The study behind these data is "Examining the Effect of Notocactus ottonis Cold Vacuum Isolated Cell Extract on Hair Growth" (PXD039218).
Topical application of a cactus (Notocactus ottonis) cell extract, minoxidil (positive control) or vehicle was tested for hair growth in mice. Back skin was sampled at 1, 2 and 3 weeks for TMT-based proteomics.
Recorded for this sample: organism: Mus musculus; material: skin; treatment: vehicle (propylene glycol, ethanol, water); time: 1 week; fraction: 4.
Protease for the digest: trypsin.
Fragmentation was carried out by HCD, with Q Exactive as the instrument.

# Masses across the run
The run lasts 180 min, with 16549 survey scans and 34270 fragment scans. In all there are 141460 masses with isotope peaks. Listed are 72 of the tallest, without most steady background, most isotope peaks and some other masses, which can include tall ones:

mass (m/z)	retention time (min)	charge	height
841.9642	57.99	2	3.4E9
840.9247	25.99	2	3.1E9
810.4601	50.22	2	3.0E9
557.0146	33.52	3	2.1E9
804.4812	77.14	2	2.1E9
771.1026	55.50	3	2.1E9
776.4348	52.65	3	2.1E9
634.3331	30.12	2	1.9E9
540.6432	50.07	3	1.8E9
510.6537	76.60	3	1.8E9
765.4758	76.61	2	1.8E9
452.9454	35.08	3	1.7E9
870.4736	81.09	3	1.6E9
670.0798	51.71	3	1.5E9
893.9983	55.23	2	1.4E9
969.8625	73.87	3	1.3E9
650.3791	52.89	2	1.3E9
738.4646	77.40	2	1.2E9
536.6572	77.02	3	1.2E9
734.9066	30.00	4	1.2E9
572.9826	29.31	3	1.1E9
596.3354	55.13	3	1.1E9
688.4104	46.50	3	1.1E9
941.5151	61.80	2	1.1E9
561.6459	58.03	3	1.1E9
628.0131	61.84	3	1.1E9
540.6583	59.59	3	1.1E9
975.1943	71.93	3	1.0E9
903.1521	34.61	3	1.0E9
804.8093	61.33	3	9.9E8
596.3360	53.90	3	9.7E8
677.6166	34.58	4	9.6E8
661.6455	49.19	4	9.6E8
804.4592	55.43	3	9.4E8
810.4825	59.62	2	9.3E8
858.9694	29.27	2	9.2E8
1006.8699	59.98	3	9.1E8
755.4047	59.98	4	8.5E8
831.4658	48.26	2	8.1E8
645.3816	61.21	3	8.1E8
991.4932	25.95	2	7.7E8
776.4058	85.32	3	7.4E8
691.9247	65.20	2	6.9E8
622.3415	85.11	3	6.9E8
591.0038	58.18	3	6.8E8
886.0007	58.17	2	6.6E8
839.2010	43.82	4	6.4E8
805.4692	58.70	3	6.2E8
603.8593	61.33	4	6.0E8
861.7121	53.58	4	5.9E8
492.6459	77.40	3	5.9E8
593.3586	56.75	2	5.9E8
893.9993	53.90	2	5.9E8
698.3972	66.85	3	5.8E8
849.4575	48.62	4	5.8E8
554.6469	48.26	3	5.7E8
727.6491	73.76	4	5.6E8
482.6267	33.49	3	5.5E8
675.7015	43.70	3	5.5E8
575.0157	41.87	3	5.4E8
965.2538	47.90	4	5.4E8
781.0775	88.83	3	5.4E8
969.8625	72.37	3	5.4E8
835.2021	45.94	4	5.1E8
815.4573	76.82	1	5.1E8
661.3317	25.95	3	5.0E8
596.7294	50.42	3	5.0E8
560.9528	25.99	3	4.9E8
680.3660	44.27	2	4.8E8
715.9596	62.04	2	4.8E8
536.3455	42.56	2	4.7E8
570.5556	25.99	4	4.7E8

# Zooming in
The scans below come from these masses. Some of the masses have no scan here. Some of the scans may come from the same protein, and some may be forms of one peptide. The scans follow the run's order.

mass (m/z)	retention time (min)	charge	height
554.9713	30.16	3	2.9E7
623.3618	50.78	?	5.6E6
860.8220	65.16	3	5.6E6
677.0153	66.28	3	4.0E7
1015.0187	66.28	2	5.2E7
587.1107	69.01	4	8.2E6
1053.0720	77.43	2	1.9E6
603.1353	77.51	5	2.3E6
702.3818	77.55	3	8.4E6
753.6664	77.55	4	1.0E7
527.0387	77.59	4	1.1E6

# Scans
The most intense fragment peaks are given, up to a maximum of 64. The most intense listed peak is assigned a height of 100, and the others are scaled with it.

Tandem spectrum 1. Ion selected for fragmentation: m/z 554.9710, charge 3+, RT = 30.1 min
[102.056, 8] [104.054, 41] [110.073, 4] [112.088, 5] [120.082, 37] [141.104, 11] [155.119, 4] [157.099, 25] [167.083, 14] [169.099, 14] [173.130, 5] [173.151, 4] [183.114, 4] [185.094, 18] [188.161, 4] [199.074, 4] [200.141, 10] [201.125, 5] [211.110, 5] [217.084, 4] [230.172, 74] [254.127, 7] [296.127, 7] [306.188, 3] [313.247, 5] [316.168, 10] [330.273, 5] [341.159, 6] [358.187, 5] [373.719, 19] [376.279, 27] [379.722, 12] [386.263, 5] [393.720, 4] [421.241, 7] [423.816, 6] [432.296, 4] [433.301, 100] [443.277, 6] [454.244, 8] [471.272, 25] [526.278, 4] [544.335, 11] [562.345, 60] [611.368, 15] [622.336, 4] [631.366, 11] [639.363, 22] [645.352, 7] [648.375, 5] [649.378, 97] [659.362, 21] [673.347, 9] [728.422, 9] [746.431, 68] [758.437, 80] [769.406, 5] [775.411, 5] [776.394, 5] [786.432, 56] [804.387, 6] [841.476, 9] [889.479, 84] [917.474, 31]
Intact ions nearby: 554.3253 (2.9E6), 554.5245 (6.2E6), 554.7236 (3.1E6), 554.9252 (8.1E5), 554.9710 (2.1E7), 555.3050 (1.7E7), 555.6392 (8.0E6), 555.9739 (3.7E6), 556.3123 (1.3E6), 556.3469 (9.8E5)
Sequence: ISNRPAFMPSEGK[+229.1629]
Assignment confidence: near certain
Interpreted peaks:
[102.056, 8][imm E] [104.054, 41][imm M] [110.073, 4][none] [112.088, 5][imm R-NH3] [120.082, 37][imm F] [141.104, 11][int(PA-CO)] [155.119, 4][none] [157.099, 25][int(PS-CO)] [167.083, 14][int(PS-H2O)] [169.099, 14][int(PA)] [173.130, 5][a2] [173.151, 4][none] [183.114, 4][b2-H2O] [185.094, 18][int(PS)] [188.161, 4][none] [199.074, 4][int(SE-H2O)] [200.141, 10][none] [201.125, 5][b2] [211.110, 5][none] [217.084, 4][int(SE)] [230.172, 74][intact tag] [254.127, 7][none] [296.127, 7][none] [306.188, 3][none] [313.247, 5][none] [316.168, 10][int(PAF)] [330.273, 5][none] [341.159, 6][none] [358.187, 5][int(SNR)] [373.719, 19][y5(2+)] [376.279, 27][y1] [379.722, 12][none] [386.263, 5][none] [393.720, 4][b7(2+)] [421.241, 7][none] [423.816, 6][none] [432.296, 4][none] [433.301, 100][y2] [443.277, 6][a4] [454.244, 8][b4-NH3] [471.272, 25][b4] [526.278, 4][none] [544.335, 11][y3-H2O] [562.345, 60][y3] [611.368, 15][a6] [622.336, 4][b6-NH3] [631.366, 11][y4-H2O] [639.363, 22][b6] [645.352, 7][none] [648.375, 5][none] [649.378, 97][y4] [659.362, 21][none] [673.347, 9][none] [728.422, 9][y5-H2O] [746.431, 68][y5] [758.437, 80][a7] [769.406, 5][b7-NH3] [775.411, 5][y12(2+)] [776.394, 5][none] [786.432, 56][b7] [804.387, 6][none] [841.476, 9][none] [889.479, 84][a8] [917.474, 31][b8]

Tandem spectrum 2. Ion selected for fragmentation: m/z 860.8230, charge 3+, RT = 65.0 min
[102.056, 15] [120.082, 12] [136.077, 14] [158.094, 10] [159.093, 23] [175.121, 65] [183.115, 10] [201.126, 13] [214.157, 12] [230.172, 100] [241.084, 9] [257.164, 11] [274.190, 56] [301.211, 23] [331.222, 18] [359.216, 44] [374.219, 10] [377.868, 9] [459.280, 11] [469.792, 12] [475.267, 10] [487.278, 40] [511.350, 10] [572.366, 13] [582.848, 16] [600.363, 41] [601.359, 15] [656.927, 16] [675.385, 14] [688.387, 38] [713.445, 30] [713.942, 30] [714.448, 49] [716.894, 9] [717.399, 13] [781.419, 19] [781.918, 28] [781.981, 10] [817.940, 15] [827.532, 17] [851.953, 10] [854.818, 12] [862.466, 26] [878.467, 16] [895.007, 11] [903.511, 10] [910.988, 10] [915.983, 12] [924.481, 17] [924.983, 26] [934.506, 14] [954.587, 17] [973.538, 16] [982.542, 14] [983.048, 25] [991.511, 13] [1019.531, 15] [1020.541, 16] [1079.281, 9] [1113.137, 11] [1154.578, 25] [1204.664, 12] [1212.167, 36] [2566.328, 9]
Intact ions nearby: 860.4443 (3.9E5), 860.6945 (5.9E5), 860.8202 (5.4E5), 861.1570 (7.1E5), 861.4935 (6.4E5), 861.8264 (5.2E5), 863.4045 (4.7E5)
Sequence: [+229.1629]-EQILLQK[+229.1629]DYESASLTEVR
Assignment confidence: near certain
Interpreted peaks:
[102.056, 15][imm E] [120.082, 12][none] [136.077, 14][imm Y] [158.094, 10][y1-NH3] [159.093, 23][none] [175.121, 65][y1] [183.115, 10][int(SL-H2O)] [201.126, 13][int(SL)] [214.157, 12][none] [230.172, 100][intact tag] [241.084, 9][none] [257.164, 11][y2-NH3] [274.190, 56][y2] [301.211, 23][none] [331.222, 18][a1] [359.216, 44][b1] [374.219, 10][none] [377.868, 9][none] [459.280, 11][a2] [469.792, 12][none] [475.267, 10][none] [487.278, 40][b2] [511.350, 10][none] [572.366, 13][a3] [582.848, 16][none] [600.363, 41][b3] [601.359, 15][int(QK[+229.1629]D)] [656.927, 16][none] [675.385, 14][none] [688.387, 38][none] [713.445, 30][b4] [713.942, 30][b8(2+)] [714.448, 49][b8(2+)+i] [716.894, 9][none] [717.399, 13][none] [781.419, 19][none] [781.918, 28][none] [781.981, 10][none] [817.940, 15][none] [827.532, 17][none] [851.953, 10][none] [854.818, 12][precursor-H2O(3+)] [862.466, 26][y8] [878.467, 16][none] [895.007, 11][b11-NH3(2+)] [903.511, 10][b11(2+)] [910.988, 10][none] [915.983, 12][none] [924.481, 17][none] [924.983, 26][none] [934.506, 14][y14(2+)] [954.587, 17][b6] [973.538, 16][b13-H2O(2+)] [982.542, 14][b13(2+)] [983.048, 25][b13(2+)+i] [991.511, 13][y9] [1019.531, 15][none] [1020.541, 16][none] [1079.281, 9][none] [1113.137, 11][none] [1154.578, 25][y10] [1204.664, 12][none] [1212.167, 36][none] [2566.328, 9][none]

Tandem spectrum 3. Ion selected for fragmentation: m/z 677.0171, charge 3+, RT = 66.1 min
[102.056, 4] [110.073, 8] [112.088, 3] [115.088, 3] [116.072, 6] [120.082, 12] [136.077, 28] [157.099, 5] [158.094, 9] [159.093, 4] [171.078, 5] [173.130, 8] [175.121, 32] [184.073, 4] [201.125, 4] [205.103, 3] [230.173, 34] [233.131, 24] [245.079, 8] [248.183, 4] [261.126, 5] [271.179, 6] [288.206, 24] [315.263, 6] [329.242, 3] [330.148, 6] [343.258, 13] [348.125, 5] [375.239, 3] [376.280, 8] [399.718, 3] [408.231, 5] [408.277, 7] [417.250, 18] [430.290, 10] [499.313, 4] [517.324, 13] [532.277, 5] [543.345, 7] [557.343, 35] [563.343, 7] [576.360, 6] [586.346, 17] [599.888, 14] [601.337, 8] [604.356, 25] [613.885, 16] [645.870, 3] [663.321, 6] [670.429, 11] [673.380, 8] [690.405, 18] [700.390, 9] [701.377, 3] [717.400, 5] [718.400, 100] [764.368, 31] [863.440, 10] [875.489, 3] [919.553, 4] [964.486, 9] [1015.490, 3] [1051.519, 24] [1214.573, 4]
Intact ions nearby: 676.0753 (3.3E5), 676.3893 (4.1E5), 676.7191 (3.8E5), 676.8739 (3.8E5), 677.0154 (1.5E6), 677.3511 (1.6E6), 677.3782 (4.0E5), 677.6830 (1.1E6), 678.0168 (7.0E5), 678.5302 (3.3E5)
Sequence: [+229.1629]-ISSSNPYSTVTMDELR
Assignment confidence: near certain
Interpreted peaks:
[102.056, 4][imm E] [110.073, 8][none] [112.088, 3][imm R-NH3] [115.088, 3][none] [116.072, 6][none] [120.082, 12][none] [136.077, 28][imm Y] [157.099, 5][none] [158.094, 9][y1-NH3] [159.093, 4][none] [171.078, 5][none] [173.130, 8][int(TV-CO)] [175.121, 32][y1] [184.073, 4][none] [201.125, 4][int(TV)] [205.103, 3][none] [230.173, 34][intact tag] [233.131, 24][int(PY-CO)] [245.079, 8][int(DE)] [248.183, 4][none] [261.126, 5][int(PY)] [271.179, 6][y2-NH3] [288.206, 24][y2] [315.263, 6][a1] [329.242, 3][none] [330.148, 6][none] [343.258, 13][b1] [348.125, 5][int(TMD)] [375.239, 3][none] [376.280, 8][none] [399.718, 3][none] [408.231, 5][none] [408.277, 7][none] [417.250, 18][y3] [430.290, 10][b2] [499.313, 4][b3-H2O] [517.324, 13][b3] [532.277, 5][y4] [543.345, 7][none] [557.343, 35][none] [563.343, 7][none] [576.360, 6][a4] [586.346, 17][b4-H2O] [599.888, 14][none] [601.337, 8][none] [604.356, 25][b4] [613.885, 16][none] [645.870, 3][none] [663.321, 6][y5] [670.429, 11][none] [673.380, 8][none] [690.405, 18][a5] [700.390, 9][b5-H2O] [701.377, 3][b5-NH3] [717.400, 5][none] [718.400, 100][b5] [764.368, 31][y6] [863.440, 10][y7] [875.489, 3][none] [919.553, 4][none] [964.486, 9][y8] [1015.490, 3][none] [1051.519, 24][y9] [1214.573, 4][y10]

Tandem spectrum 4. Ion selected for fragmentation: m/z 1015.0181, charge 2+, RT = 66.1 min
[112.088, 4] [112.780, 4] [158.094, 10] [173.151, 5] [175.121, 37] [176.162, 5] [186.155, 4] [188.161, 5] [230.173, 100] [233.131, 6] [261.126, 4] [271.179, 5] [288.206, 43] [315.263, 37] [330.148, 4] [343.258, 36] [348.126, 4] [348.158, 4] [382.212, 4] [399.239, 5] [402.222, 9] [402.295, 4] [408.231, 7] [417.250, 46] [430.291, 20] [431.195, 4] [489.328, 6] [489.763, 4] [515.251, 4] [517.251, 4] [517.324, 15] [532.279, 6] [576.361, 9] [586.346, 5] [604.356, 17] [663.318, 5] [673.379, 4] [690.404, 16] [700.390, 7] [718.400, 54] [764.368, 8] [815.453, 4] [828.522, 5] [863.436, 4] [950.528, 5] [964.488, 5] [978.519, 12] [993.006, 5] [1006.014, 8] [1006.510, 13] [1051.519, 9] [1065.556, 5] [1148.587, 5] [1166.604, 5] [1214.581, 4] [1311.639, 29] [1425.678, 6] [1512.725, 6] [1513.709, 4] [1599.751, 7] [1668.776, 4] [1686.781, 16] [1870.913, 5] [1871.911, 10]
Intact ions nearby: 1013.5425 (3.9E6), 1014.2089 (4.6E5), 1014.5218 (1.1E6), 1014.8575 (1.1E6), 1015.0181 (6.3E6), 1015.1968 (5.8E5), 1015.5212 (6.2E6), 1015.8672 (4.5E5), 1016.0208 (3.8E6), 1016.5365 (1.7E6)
Same neutral mass as scan 3, at another charge and at about the same time. Recurring here: that scan's y3, y4, y5, y6, y7, y8, y9 and y10.
Sequence: [+229.1629]-ISSSNPYSTVTMDELR
Assignment confidence: near certain
Interpreted peaks:
[112.088, 4][imm R-NH3] [112.780, 4][none] [158.094, 10][y1-NH3] [173.151, 5][none] [175.121, 37][y1] [176.162, 5][none] [186.155, 4][none] [188.161, 5][none] [230.173, 100][intact tag] [233.131, 6][int(PY-CO)] [261.126, 4][int(PY)] [271.179, 5][y2-NH3] [288.206, 43][y2] [315.263, 37][a1] [330.148, 4][int(PYS-H2O)] [343.258, 36][b1] [348.126, 4][int(TMD)] [348.158, 4][int(PYS)] [382.212, 4][none] [399.239, 5][y3-H2O] [402.222, 9][none] [402.295, 4][a2] [408.231, 7][none] [417.250, 46][y3] [430.291, 20][b2] [431.195, 4][none] [489.328, 6][a3] [489.763, 4][none] [515.251, 4][y4-NH3] [517.251, 4][none] [517.324, 15][b3] [532.279, 6][y4] [576.361, 9][a4] [586.346, 5][b4-H2O] [604.356, 17][b4] [663.318, 5][y5] [673.379, 4][none] [690.404, 16][a5] [700.390, 7][b5-H2O] [718.400, 54][b5] [764.368, 8][y6] [815.453, 4][b6] [828.522, 5][none] [863.436, 4][y7] [950.528, 5][a7] [964.488, 5][y8] [978.519, 12][b7] [993.006, 5][none] [1006.014, 8][precursor-H2O(2+)] [1006.510, 13][precursor-NH3(2+)] [1051.519, 9][y9] [1065.556, 5][b8] [1148.587, 5][b9-H2O] [1166.604, 5][b9] [1214.581, 4][y10] [1311.639, 29][y11] [1425.678, 6][y12] [1512.725, 6][y13] [1513.709, 4][none] [1599.751, 7][y14] [1668.776, 4][y15-H2O] [1686.781, 16][y15] [1870.913, 5][none] [1871.911, 10][none]

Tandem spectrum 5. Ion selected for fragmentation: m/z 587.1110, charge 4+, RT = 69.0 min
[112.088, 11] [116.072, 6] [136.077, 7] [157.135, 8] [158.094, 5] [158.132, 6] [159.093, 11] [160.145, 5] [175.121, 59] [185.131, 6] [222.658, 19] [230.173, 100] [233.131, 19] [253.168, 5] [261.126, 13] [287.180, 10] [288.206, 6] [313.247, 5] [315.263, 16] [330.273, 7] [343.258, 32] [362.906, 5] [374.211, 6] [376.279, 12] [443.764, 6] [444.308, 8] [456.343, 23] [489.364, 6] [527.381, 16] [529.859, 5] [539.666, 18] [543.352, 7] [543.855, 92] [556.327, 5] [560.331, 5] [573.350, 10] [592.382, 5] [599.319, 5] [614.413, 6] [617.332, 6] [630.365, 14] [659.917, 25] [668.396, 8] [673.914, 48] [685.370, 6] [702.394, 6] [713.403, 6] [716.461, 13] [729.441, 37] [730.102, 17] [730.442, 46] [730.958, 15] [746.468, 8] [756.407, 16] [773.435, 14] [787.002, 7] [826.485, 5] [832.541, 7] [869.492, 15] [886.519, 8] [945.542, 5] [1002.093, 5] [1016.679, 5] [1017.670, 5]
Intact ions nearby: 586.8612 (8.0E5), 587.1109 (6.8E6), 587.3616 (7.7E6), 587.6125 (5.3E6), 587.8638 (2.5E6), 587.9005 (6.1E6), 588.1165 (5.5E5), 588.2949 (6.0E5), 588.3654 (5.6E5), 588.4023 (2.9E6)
Sequence: [+229.1629]-ILASDK[+229.1629]PYILAEELRR
Assignment confidence: near certain
Interpreted peaks:
[112.088, 11][imm R-NH3] [116.072, 6][none] [136.077, 7][imm Y] [157.135, 8][int(LA-CO)] [158.094, 5][y1-NH3] [158.132, 6][none] [159.093, 11][none] [160.145, 5][none] [175.121, 59][y1] [185.131, 6][int(LA)] [222.658, 19][y3(2+)] [230.173, 100][intact tag] [233.131, 19][int(PY-CO)] [253.168, 5][none] [261.126, 13][int(PY)] [287.180, 10][y4(2+)] [288.206, 6][none] [313.247, 5][none] [315.263, 16][a1] [330.273, 7][none] [343.258, 32][b1] [362.906, 5][none] [374.211, 6][int(PYI)] [376.279, 12][none] [443.764, 6][y7(2+)] [444.308, 8][y3] [456.343, 23][b2] [489.364, 6][none] [527.381, 16][b3] [529.859, 5][none] [539.666, 18][y11(3+)] [543.352, 7][none] [543.855, 92][b6(2+)] [556.327, 5][y4-NH3] [560.331, 5][int(SDK[+229.1629])] [573.350, 10][y4] [592.382, 5][b7(2+)] [599.319, 5][none] [614.413, 6][b4] [617.332, 6][none] [630.365, 14][y10(2+)] [659.917, 25][none] [668.396, 8][y15(3+)] [673.914, 48][b8(2+)] [685.370, 6][y5-NH3] [702.394, 6][y5] [713.403, 6][none] [716.461, 13][none] [729.441, 37][b5] [730.102, 17][none] [730.442, 46][none] [730.958, 15][none] [746.468, 8][none] [756.407, 16][y6-NH3] [773.435, 14][y6] [787.002, 7][b10(2+)] [826.485, 5][none] [832.541, 7][none] [869.492, 15][y7-NH3] [886.519, 8][y7] [945.542, 5][y14(2+)] [1002.093, 5][y15(2+)] [1016.679, 5][none] [1017.670, 5][none]

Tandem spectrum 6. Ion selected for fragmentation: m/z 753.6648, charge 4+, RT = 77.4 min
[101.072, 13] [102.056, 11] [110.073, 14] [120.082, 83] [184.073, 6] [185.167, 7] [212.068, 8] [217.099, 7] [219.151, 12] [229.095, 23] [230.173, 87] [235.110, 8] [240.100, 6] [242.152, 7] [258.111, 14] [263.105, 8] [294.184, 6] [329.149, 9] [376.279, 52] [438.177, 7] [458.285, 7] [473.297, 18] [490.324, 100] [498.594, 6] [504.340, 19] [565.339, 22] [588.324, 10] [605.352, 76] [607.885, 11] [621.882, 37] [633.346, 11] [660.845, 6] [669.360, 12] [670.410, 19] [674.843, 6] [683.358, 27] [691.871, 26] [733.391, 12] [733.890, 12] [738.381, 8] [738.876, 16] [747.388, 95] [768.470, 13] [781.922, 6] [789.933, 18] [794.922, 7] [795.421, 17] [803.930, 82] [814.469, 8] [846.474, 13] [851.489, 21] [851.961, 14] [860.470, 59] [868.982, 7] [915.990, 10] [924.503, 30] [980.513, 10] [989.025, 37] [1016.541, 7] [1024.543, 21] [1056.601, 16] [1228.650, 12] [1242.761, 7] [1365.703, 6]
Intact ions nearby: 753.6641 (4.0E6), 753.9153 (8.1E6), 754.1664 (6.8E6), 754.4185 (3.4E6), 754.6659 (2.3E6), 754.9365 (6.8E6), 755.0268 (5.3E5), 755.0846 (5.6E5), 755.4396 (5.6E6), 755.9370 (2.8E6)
Sequence: NNIDK[+229.1629]LEGDHQLIQEALVFDNK[+229.1629]
Assignment confidence: near certain
Interpreted peaks:
[101.072, 13][imm Q] [102.056, 11][imm E] [110.073, 14][imm H] [120.082, 83][imm F] [184.073, 6][none] [185.167, 7][none] [212.068, 8][b2-NH3] [217.099, 7][none] [219.151, 12][none] [229.095, 23][b2] [230.173, 87][intact tag] [235.110, 8][int(FD-CO)] [240.100, 6][int(QE-H2O)] [242.152, 7][int(QL)] [258.111, 14][int(QE)] [263.105, 8][int(FD)] [294.184, 6][none] [329.149, 9][int(QEA)] [376.279, 52][y1] [438.177, 7][int(GDHQ)] [458.285, 7][none] [473.297, 18][y2-NH3] [490.324, 100][y2] [498.594, 6][b11(3+)] [504.340, 19][none] [565.339, 22][none] [588.324, 10][y3-NH3] [605.352, 76][y3] [607.885, 11][none] [621.882, 37][none] [633.346, 11][none] [660.845, 6][none] [669.360, 12][none] [670.410, 19][none] [674.843, 6][b10-NH3(2+)] [683.358, 27][b10(2+)] [691.871, 26][none] [733.391, 12][none] [733.890, 12][none] [738.381, 8][b11-H2O(2+)] [738.876, 16][b11-NH3(2+)] [747.388, 95][b11(2+)] [768.470, 13][none] [781.922, 6][none] [789.933, 18][none] [794.922, 7][b12-H2O(2+)] [795.421, 17][b12-NH3(2+)] [803.930, 82][b12(2+)] [814.469, 8][b5] [846.474, 13][none] [851.489, 21][y5] [851.961, 14][b13-NH3(2+)] [860.470, 59][b13(2+)] [868.982, 7][none] [915.990, 10][b14-NH3(2+)] [924.503, 30][b14(2+)] [980.513, 10][b15-NH3(2+)] [989.025, 37][b15(2+)] [1016.541, 7][none] [1024.543, 21][b16(2+)] [1056.601, 16][b7] [1228.650, 12][b9] [1242.761, 7][none] [1365.703, 6][b10]

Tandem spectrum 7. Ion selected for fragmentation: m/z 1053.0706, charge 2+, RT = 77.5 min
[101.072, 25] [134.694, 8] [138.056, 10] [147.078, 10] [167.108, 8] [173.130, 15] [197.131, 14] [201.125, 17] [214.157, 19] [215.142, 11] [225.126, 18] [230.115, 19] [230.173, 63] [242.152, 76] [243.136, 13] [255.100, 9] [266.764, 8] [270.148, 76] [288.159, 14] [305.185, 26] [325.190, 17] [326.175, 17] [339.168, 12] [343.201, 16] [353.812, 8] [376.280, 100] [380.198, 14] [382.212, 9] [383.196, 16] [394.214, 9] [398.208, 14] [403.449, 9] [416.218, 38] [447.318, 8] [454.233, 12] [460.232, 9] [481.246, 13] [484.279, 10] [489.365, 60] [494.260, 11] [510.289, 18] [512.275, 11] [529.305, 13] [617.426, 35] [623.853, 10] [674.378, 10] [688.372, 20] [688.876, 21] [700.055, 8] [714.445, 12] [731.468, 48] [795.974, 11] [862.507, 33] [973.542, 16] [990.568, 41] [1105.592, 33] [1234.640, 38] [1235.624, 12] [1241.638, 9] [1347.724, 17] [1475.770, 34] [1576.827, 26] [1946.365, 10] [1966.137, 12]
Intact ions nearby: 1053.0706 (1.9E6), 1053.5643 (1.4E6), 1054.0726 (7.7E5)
Sequence: SSIQITGALEDQMNQLK[+229.1629]
Assignment confidence: near certain
Interpreted peaks:
[101.072, 25][imm Q] [134.694, 8][none] [138.056, 10][none] [147.078, 10][a2] [167.108, 8][none] [173.130, 15][int(SI-CO)] [197.131, 14][int(IT-H2O)] [201.125, 17][int(SI)] [214.157, 19][int(IQ-CO)] [215.142, 11][int(IT)] [225.126, 18][int(LE-H2O)] [230.115, 19][int(TGA)] [230.173, 63][intact tag] [242.152, 76][int(IQ)] [243.136, 13][int(LE)] [255.100, 9][none] [266.764, 8][none] [270.148, 76][b3-H2O] [288.159, 14][b3] [305.185, 26][none] [325.190, 17][int(QIT-H2O)] [326.175, 17][none] [339.168, 12][none] [343.201, 16][int(QIT)] [353.812, 8][none] [376.280, 100][y1] [380.198, 14][none] [382.212, 9][none] [383.196, 16][none] [394.214, 9][none] [398.208, 14][b4-H2O] [403.449, 9][none] [416.218, 38][b4] [447.318, 8][none] [454.233, 12][none] [460.232, 9][none] [481.246, 13][none] [484.279, 10][none] [489.365, 60][y2] [494.260, 11][none] [510.289, 18][none] [512.275, 11][b5-NH3] [529.305, 13][b5] [617.426, 35][y3] [623.853, 10][none] [674.378, 10][none] [688.372, 20][none] [688.876, 21][none] [700.055, 8][none] [714.445, 12][y4-NH3] [731.468, 48][y4] [795.974, 11][none] [862.507, 33][y5] [973.542, 16][y6-NH3] [990.568, 41][y6] [1105.592, 33][y7] [1234.640, 38][y8] [1235.624, 12][none] [1241.638, 9][none] [1347.724, 17][y9] [1475.770, 34][y11] [1576.827, 26][y12] [1946.365, 10][none] [1966.137, 12][none]

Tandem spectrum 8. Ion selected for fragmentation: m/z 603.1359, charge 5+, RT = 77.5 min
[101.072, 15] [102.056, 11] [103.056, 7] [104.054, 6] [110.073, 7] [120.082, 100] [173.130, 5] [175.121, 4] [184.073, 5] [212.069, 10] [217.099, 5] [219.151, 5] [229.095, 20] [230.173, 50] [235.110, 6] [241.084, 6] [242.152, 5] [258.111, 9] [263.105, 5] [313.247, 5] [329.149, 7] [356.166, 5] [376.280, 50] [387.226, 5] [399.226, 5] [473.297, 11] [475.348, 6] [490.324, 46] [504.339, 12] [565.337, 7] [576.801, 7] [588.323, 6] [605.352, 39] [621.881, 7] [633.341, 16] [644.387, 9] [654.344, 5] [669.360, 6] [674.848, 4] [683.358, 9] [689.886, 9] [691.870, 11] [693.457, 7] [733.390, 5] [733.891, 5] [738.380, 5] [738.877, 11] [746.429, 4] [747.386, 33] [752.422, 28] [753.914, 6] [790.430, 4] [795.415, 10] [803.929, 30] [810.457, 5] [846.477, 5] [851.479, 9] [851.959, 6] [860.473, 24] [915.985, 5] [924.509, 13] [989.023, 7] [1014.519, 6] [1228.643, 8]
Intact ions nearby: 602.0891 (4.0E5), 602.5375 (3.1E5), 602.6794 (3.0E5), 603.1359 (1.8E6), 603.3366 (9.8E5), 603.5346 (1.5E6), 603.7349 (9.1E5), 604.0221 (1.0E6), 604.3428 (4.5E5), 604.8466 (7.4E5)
The same neutral mass as scan 6, at another charge and at about the same time. The peaks in common include that scan's b11(2+), b12(2+), b13(2+), b14(2+), b15(2+), y1, y2 and y3.
Sequence: NNIDK[+229.1629]LEGDHQLIQEALVFDNK[+229.1629]
Assignment confidence: near certain
Interpreted peaks:
[101.072, 15][imm Q] [102.056, 11][imm E] [103.056, 7][none] [104.054, 6][none] [110.073, 7][imm H] [120.082, 100][imm F] [173.130, 5][none] [175.121, 4][none] [184.073, 5][none] [212.069, 10][b2-NH3] [217.099, 5][none] [219.151, 5][none] [229.095, 20][b2] [230.173, 50][intact tag] [235.110, 6][int(FD-CO)] [241.084, 6][none] [242.152, 5][int(QL)] [258.111, 9][int(QE)] [263.105, 5][int(FD)] [313.247, 5][none] [329.149, 7][int(QEA)] [356.166, 5][none] [376.280, 50][y1] [387.226, 5][none] [399.226, 5][b5-NH3(2+)] [473.297, 11][y2-NH3] [475.348, 6][none] [490.324, 46][y2] [504.339, 12][none] [565.337, 7][none] [576.801, 7][none] [588.323, 6][y3-NH3] [605.352, 39][y3] [621.881, 7][none] [633.341, 16][none] [644.387, 9][none] [654.344, 5][none] [669.360, 6][none] [674.848, 4][b10-NH3(2+)] [683.358, 9][b10(2+)] [689.886, 9][none] [691.870, 11][none] [693.457, 7][none] [733.390, 5][none] [733.891, 5][none] [738.380, 5][b11-H2O(2+)] [738.877, 11][b11-NH3(2+)] [746.429, 4][none] [747.386, 33][b11(2+)] [752.422, 28][y4] [753.914, 6][none] [790.430, 4][none] [795.415, 10][b12-NH3(2+)] [803.929, 30][b12(2+)] [810.457, 5][none] [846.477, 5][none] [851.479, 9][none] [851.959, 6][b13-NH3(2+)] [860.473, 24][b13(2+)] [915.985, 5][b14-NH3(2+)] [924.509, 13][b14(2+)] [989.023, 7][b15(2+)] [1014.519, 6][none] [1228.643, 8][b9]

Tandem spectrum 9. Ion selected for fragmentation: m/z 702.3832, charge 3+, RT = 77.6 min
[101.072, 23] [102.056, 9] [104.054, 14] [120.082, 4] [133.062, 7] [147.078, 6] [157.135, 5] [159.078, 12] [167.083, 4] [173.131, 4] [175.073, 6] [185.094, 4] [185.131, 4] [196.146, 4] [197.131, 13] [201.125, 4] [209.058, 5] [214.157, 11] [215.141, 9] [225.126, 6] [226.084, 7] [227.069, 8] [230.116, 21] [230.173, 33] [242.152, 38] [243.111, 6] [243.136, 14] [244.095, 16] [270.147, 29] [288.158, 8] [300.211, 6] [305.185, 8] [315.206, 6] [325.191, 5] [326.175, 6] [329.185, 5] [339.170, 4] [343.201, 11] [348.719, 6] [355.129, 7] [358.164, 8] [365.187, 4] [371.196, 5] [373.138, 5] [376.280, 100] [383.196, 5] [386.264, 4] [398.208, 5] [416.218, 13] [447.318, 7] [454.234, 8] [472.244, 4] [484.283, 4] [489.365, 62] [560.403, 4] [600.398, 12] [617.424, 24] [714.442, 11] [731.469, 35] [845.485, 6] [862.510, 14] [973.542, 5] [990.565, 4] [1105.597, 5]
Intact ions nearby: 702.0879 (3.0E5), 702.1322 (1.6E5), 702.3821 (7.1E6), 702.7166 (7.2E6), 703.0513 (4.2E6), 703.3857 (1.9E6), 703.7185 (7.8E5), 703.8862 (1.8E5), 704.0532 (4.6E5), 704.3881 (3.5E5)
Same neutral mass as scan 7, at another charge and at about the same time. Shared peaks include that scan's b4, y1, y2, y3, y4, y5, y6 and y7.
Sequence: SSIQITGALEDQMNQLK[+229.1629]
Assignment confidence: near certain
Interpreted peaks:
[101.072, 23][imm Q] [102.056, 9][imm E] [104.054, 14][imm M] [120.082, 4][none] [133.062, 7][none] [147.078, 6][a2] [157.135, 5][int(AL-CO)] [159.078, 12][int(TG)] [167.083, 4][none] [173.131, 4][int(SI-CO)] [175.073, 6][b2] [185.094, 4][none] [185.131, 4][int(AL)] [196.146, 4][none] [197.131, 13][int(IT-H2O)] [201.125, 4][int(SI)] [209.058, 5][none] [214.157, 11][int(IQ-CO)] [215.141, 9][int(IT)] [225.126, 6][int(LE-H2O)] [226.084, 7][none] [227.069, 8][none] [230.116, 21][int(TGA)] [230.173, 33][intact tag] [242.152, 38][int(IQ)] [243.111, 6][int(NQ)] [243.136, 14][int(LE)] [244.095, 16][int(DQ)] [270.147, 29][b3-H2O] [288.158, 8][b3] [300.211, 6][none] [305.185, 8][none] [315.206, 6][none] [325.191, 5][int(QIT-H2O)] [326.175, 6][none] [329.185, 5][int(SIQ)] [339.170, 4][none] [343.201, 11][int(QIT)] [348.719, 6][none] [355.129, 7][int(EDQ-H2O)] [358.164, 8][int(LED)] [365.187, 4][none] [371.196, 5][int(GALE)] [373.138, 5][int(EDQ)] [376.280, 100][y1] [383.196, 5][none] [386.264, 4][none] [398.208, 5][b4-H2O] [416.218, 13][b4] [447.318, 7][none] [454.234, 8][none] [472.244, 4][none] [484.283, 4][none] [489.365, 62][y2] [560.403, 4][none] [600.398, 12][y3-NH3] [617.424, 24][y3] [714.442, 11][y4-NH3] [731.469, 35][y4] [845.485, 6][y5-NH3] [862.510, 14][y5] [973.542, 5][y6-NH3] [990.565, 4][y6] [1105.597, 5][y7]

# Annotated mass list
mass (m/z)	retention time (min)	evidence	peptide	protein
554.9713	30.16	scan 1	ISNRPAFMPSEGK[+229.1629]	Actn2
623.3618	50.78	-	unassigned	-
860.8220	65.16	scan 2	[+229.1629]-EQILLQK[+229.1629]DYESASLTEVR	Actn2
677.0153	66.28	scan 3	[+229.1629]-ISSSNPYSTVTMDELR	Actn2
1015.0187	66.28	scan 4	[+229.1629]-ISSSNPYSTVTMDELR	Actn2
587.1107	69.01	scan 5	[+229.1629]-ILASDK[+229.1629]PYILAEELRR	Actn2
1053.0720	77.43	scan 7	SSIQITGALEDQMNQLK[+229.1629]	Actn2
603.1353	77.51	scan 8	NNIDK[+229.1629]LEGDHQLIQEALVFDNK[+229.1629]	Actn2
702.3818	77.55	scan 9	SSIQITGALEDQMNQLK[+229.1629]	Actn2
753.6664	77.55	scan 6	NNIDK[+229.1629]LEGDHQLIQEALVFDNK[+229.1629]	Actn2
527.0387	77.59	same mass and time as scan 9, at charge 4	SSIQITGALEDQMNQLK[+229.1629]	Actn2

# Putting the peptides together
- Scans 1, 2, 3, 4, 5, 6, 7, 8 and 9: 6 peptides of Alpha-actinin-2 (Actn2, Q9JI91, Mus musculus). These scans cover residues 354-366, 421-438, 593-608, 663-679, 690-711 and 837-852 of its 894 residues.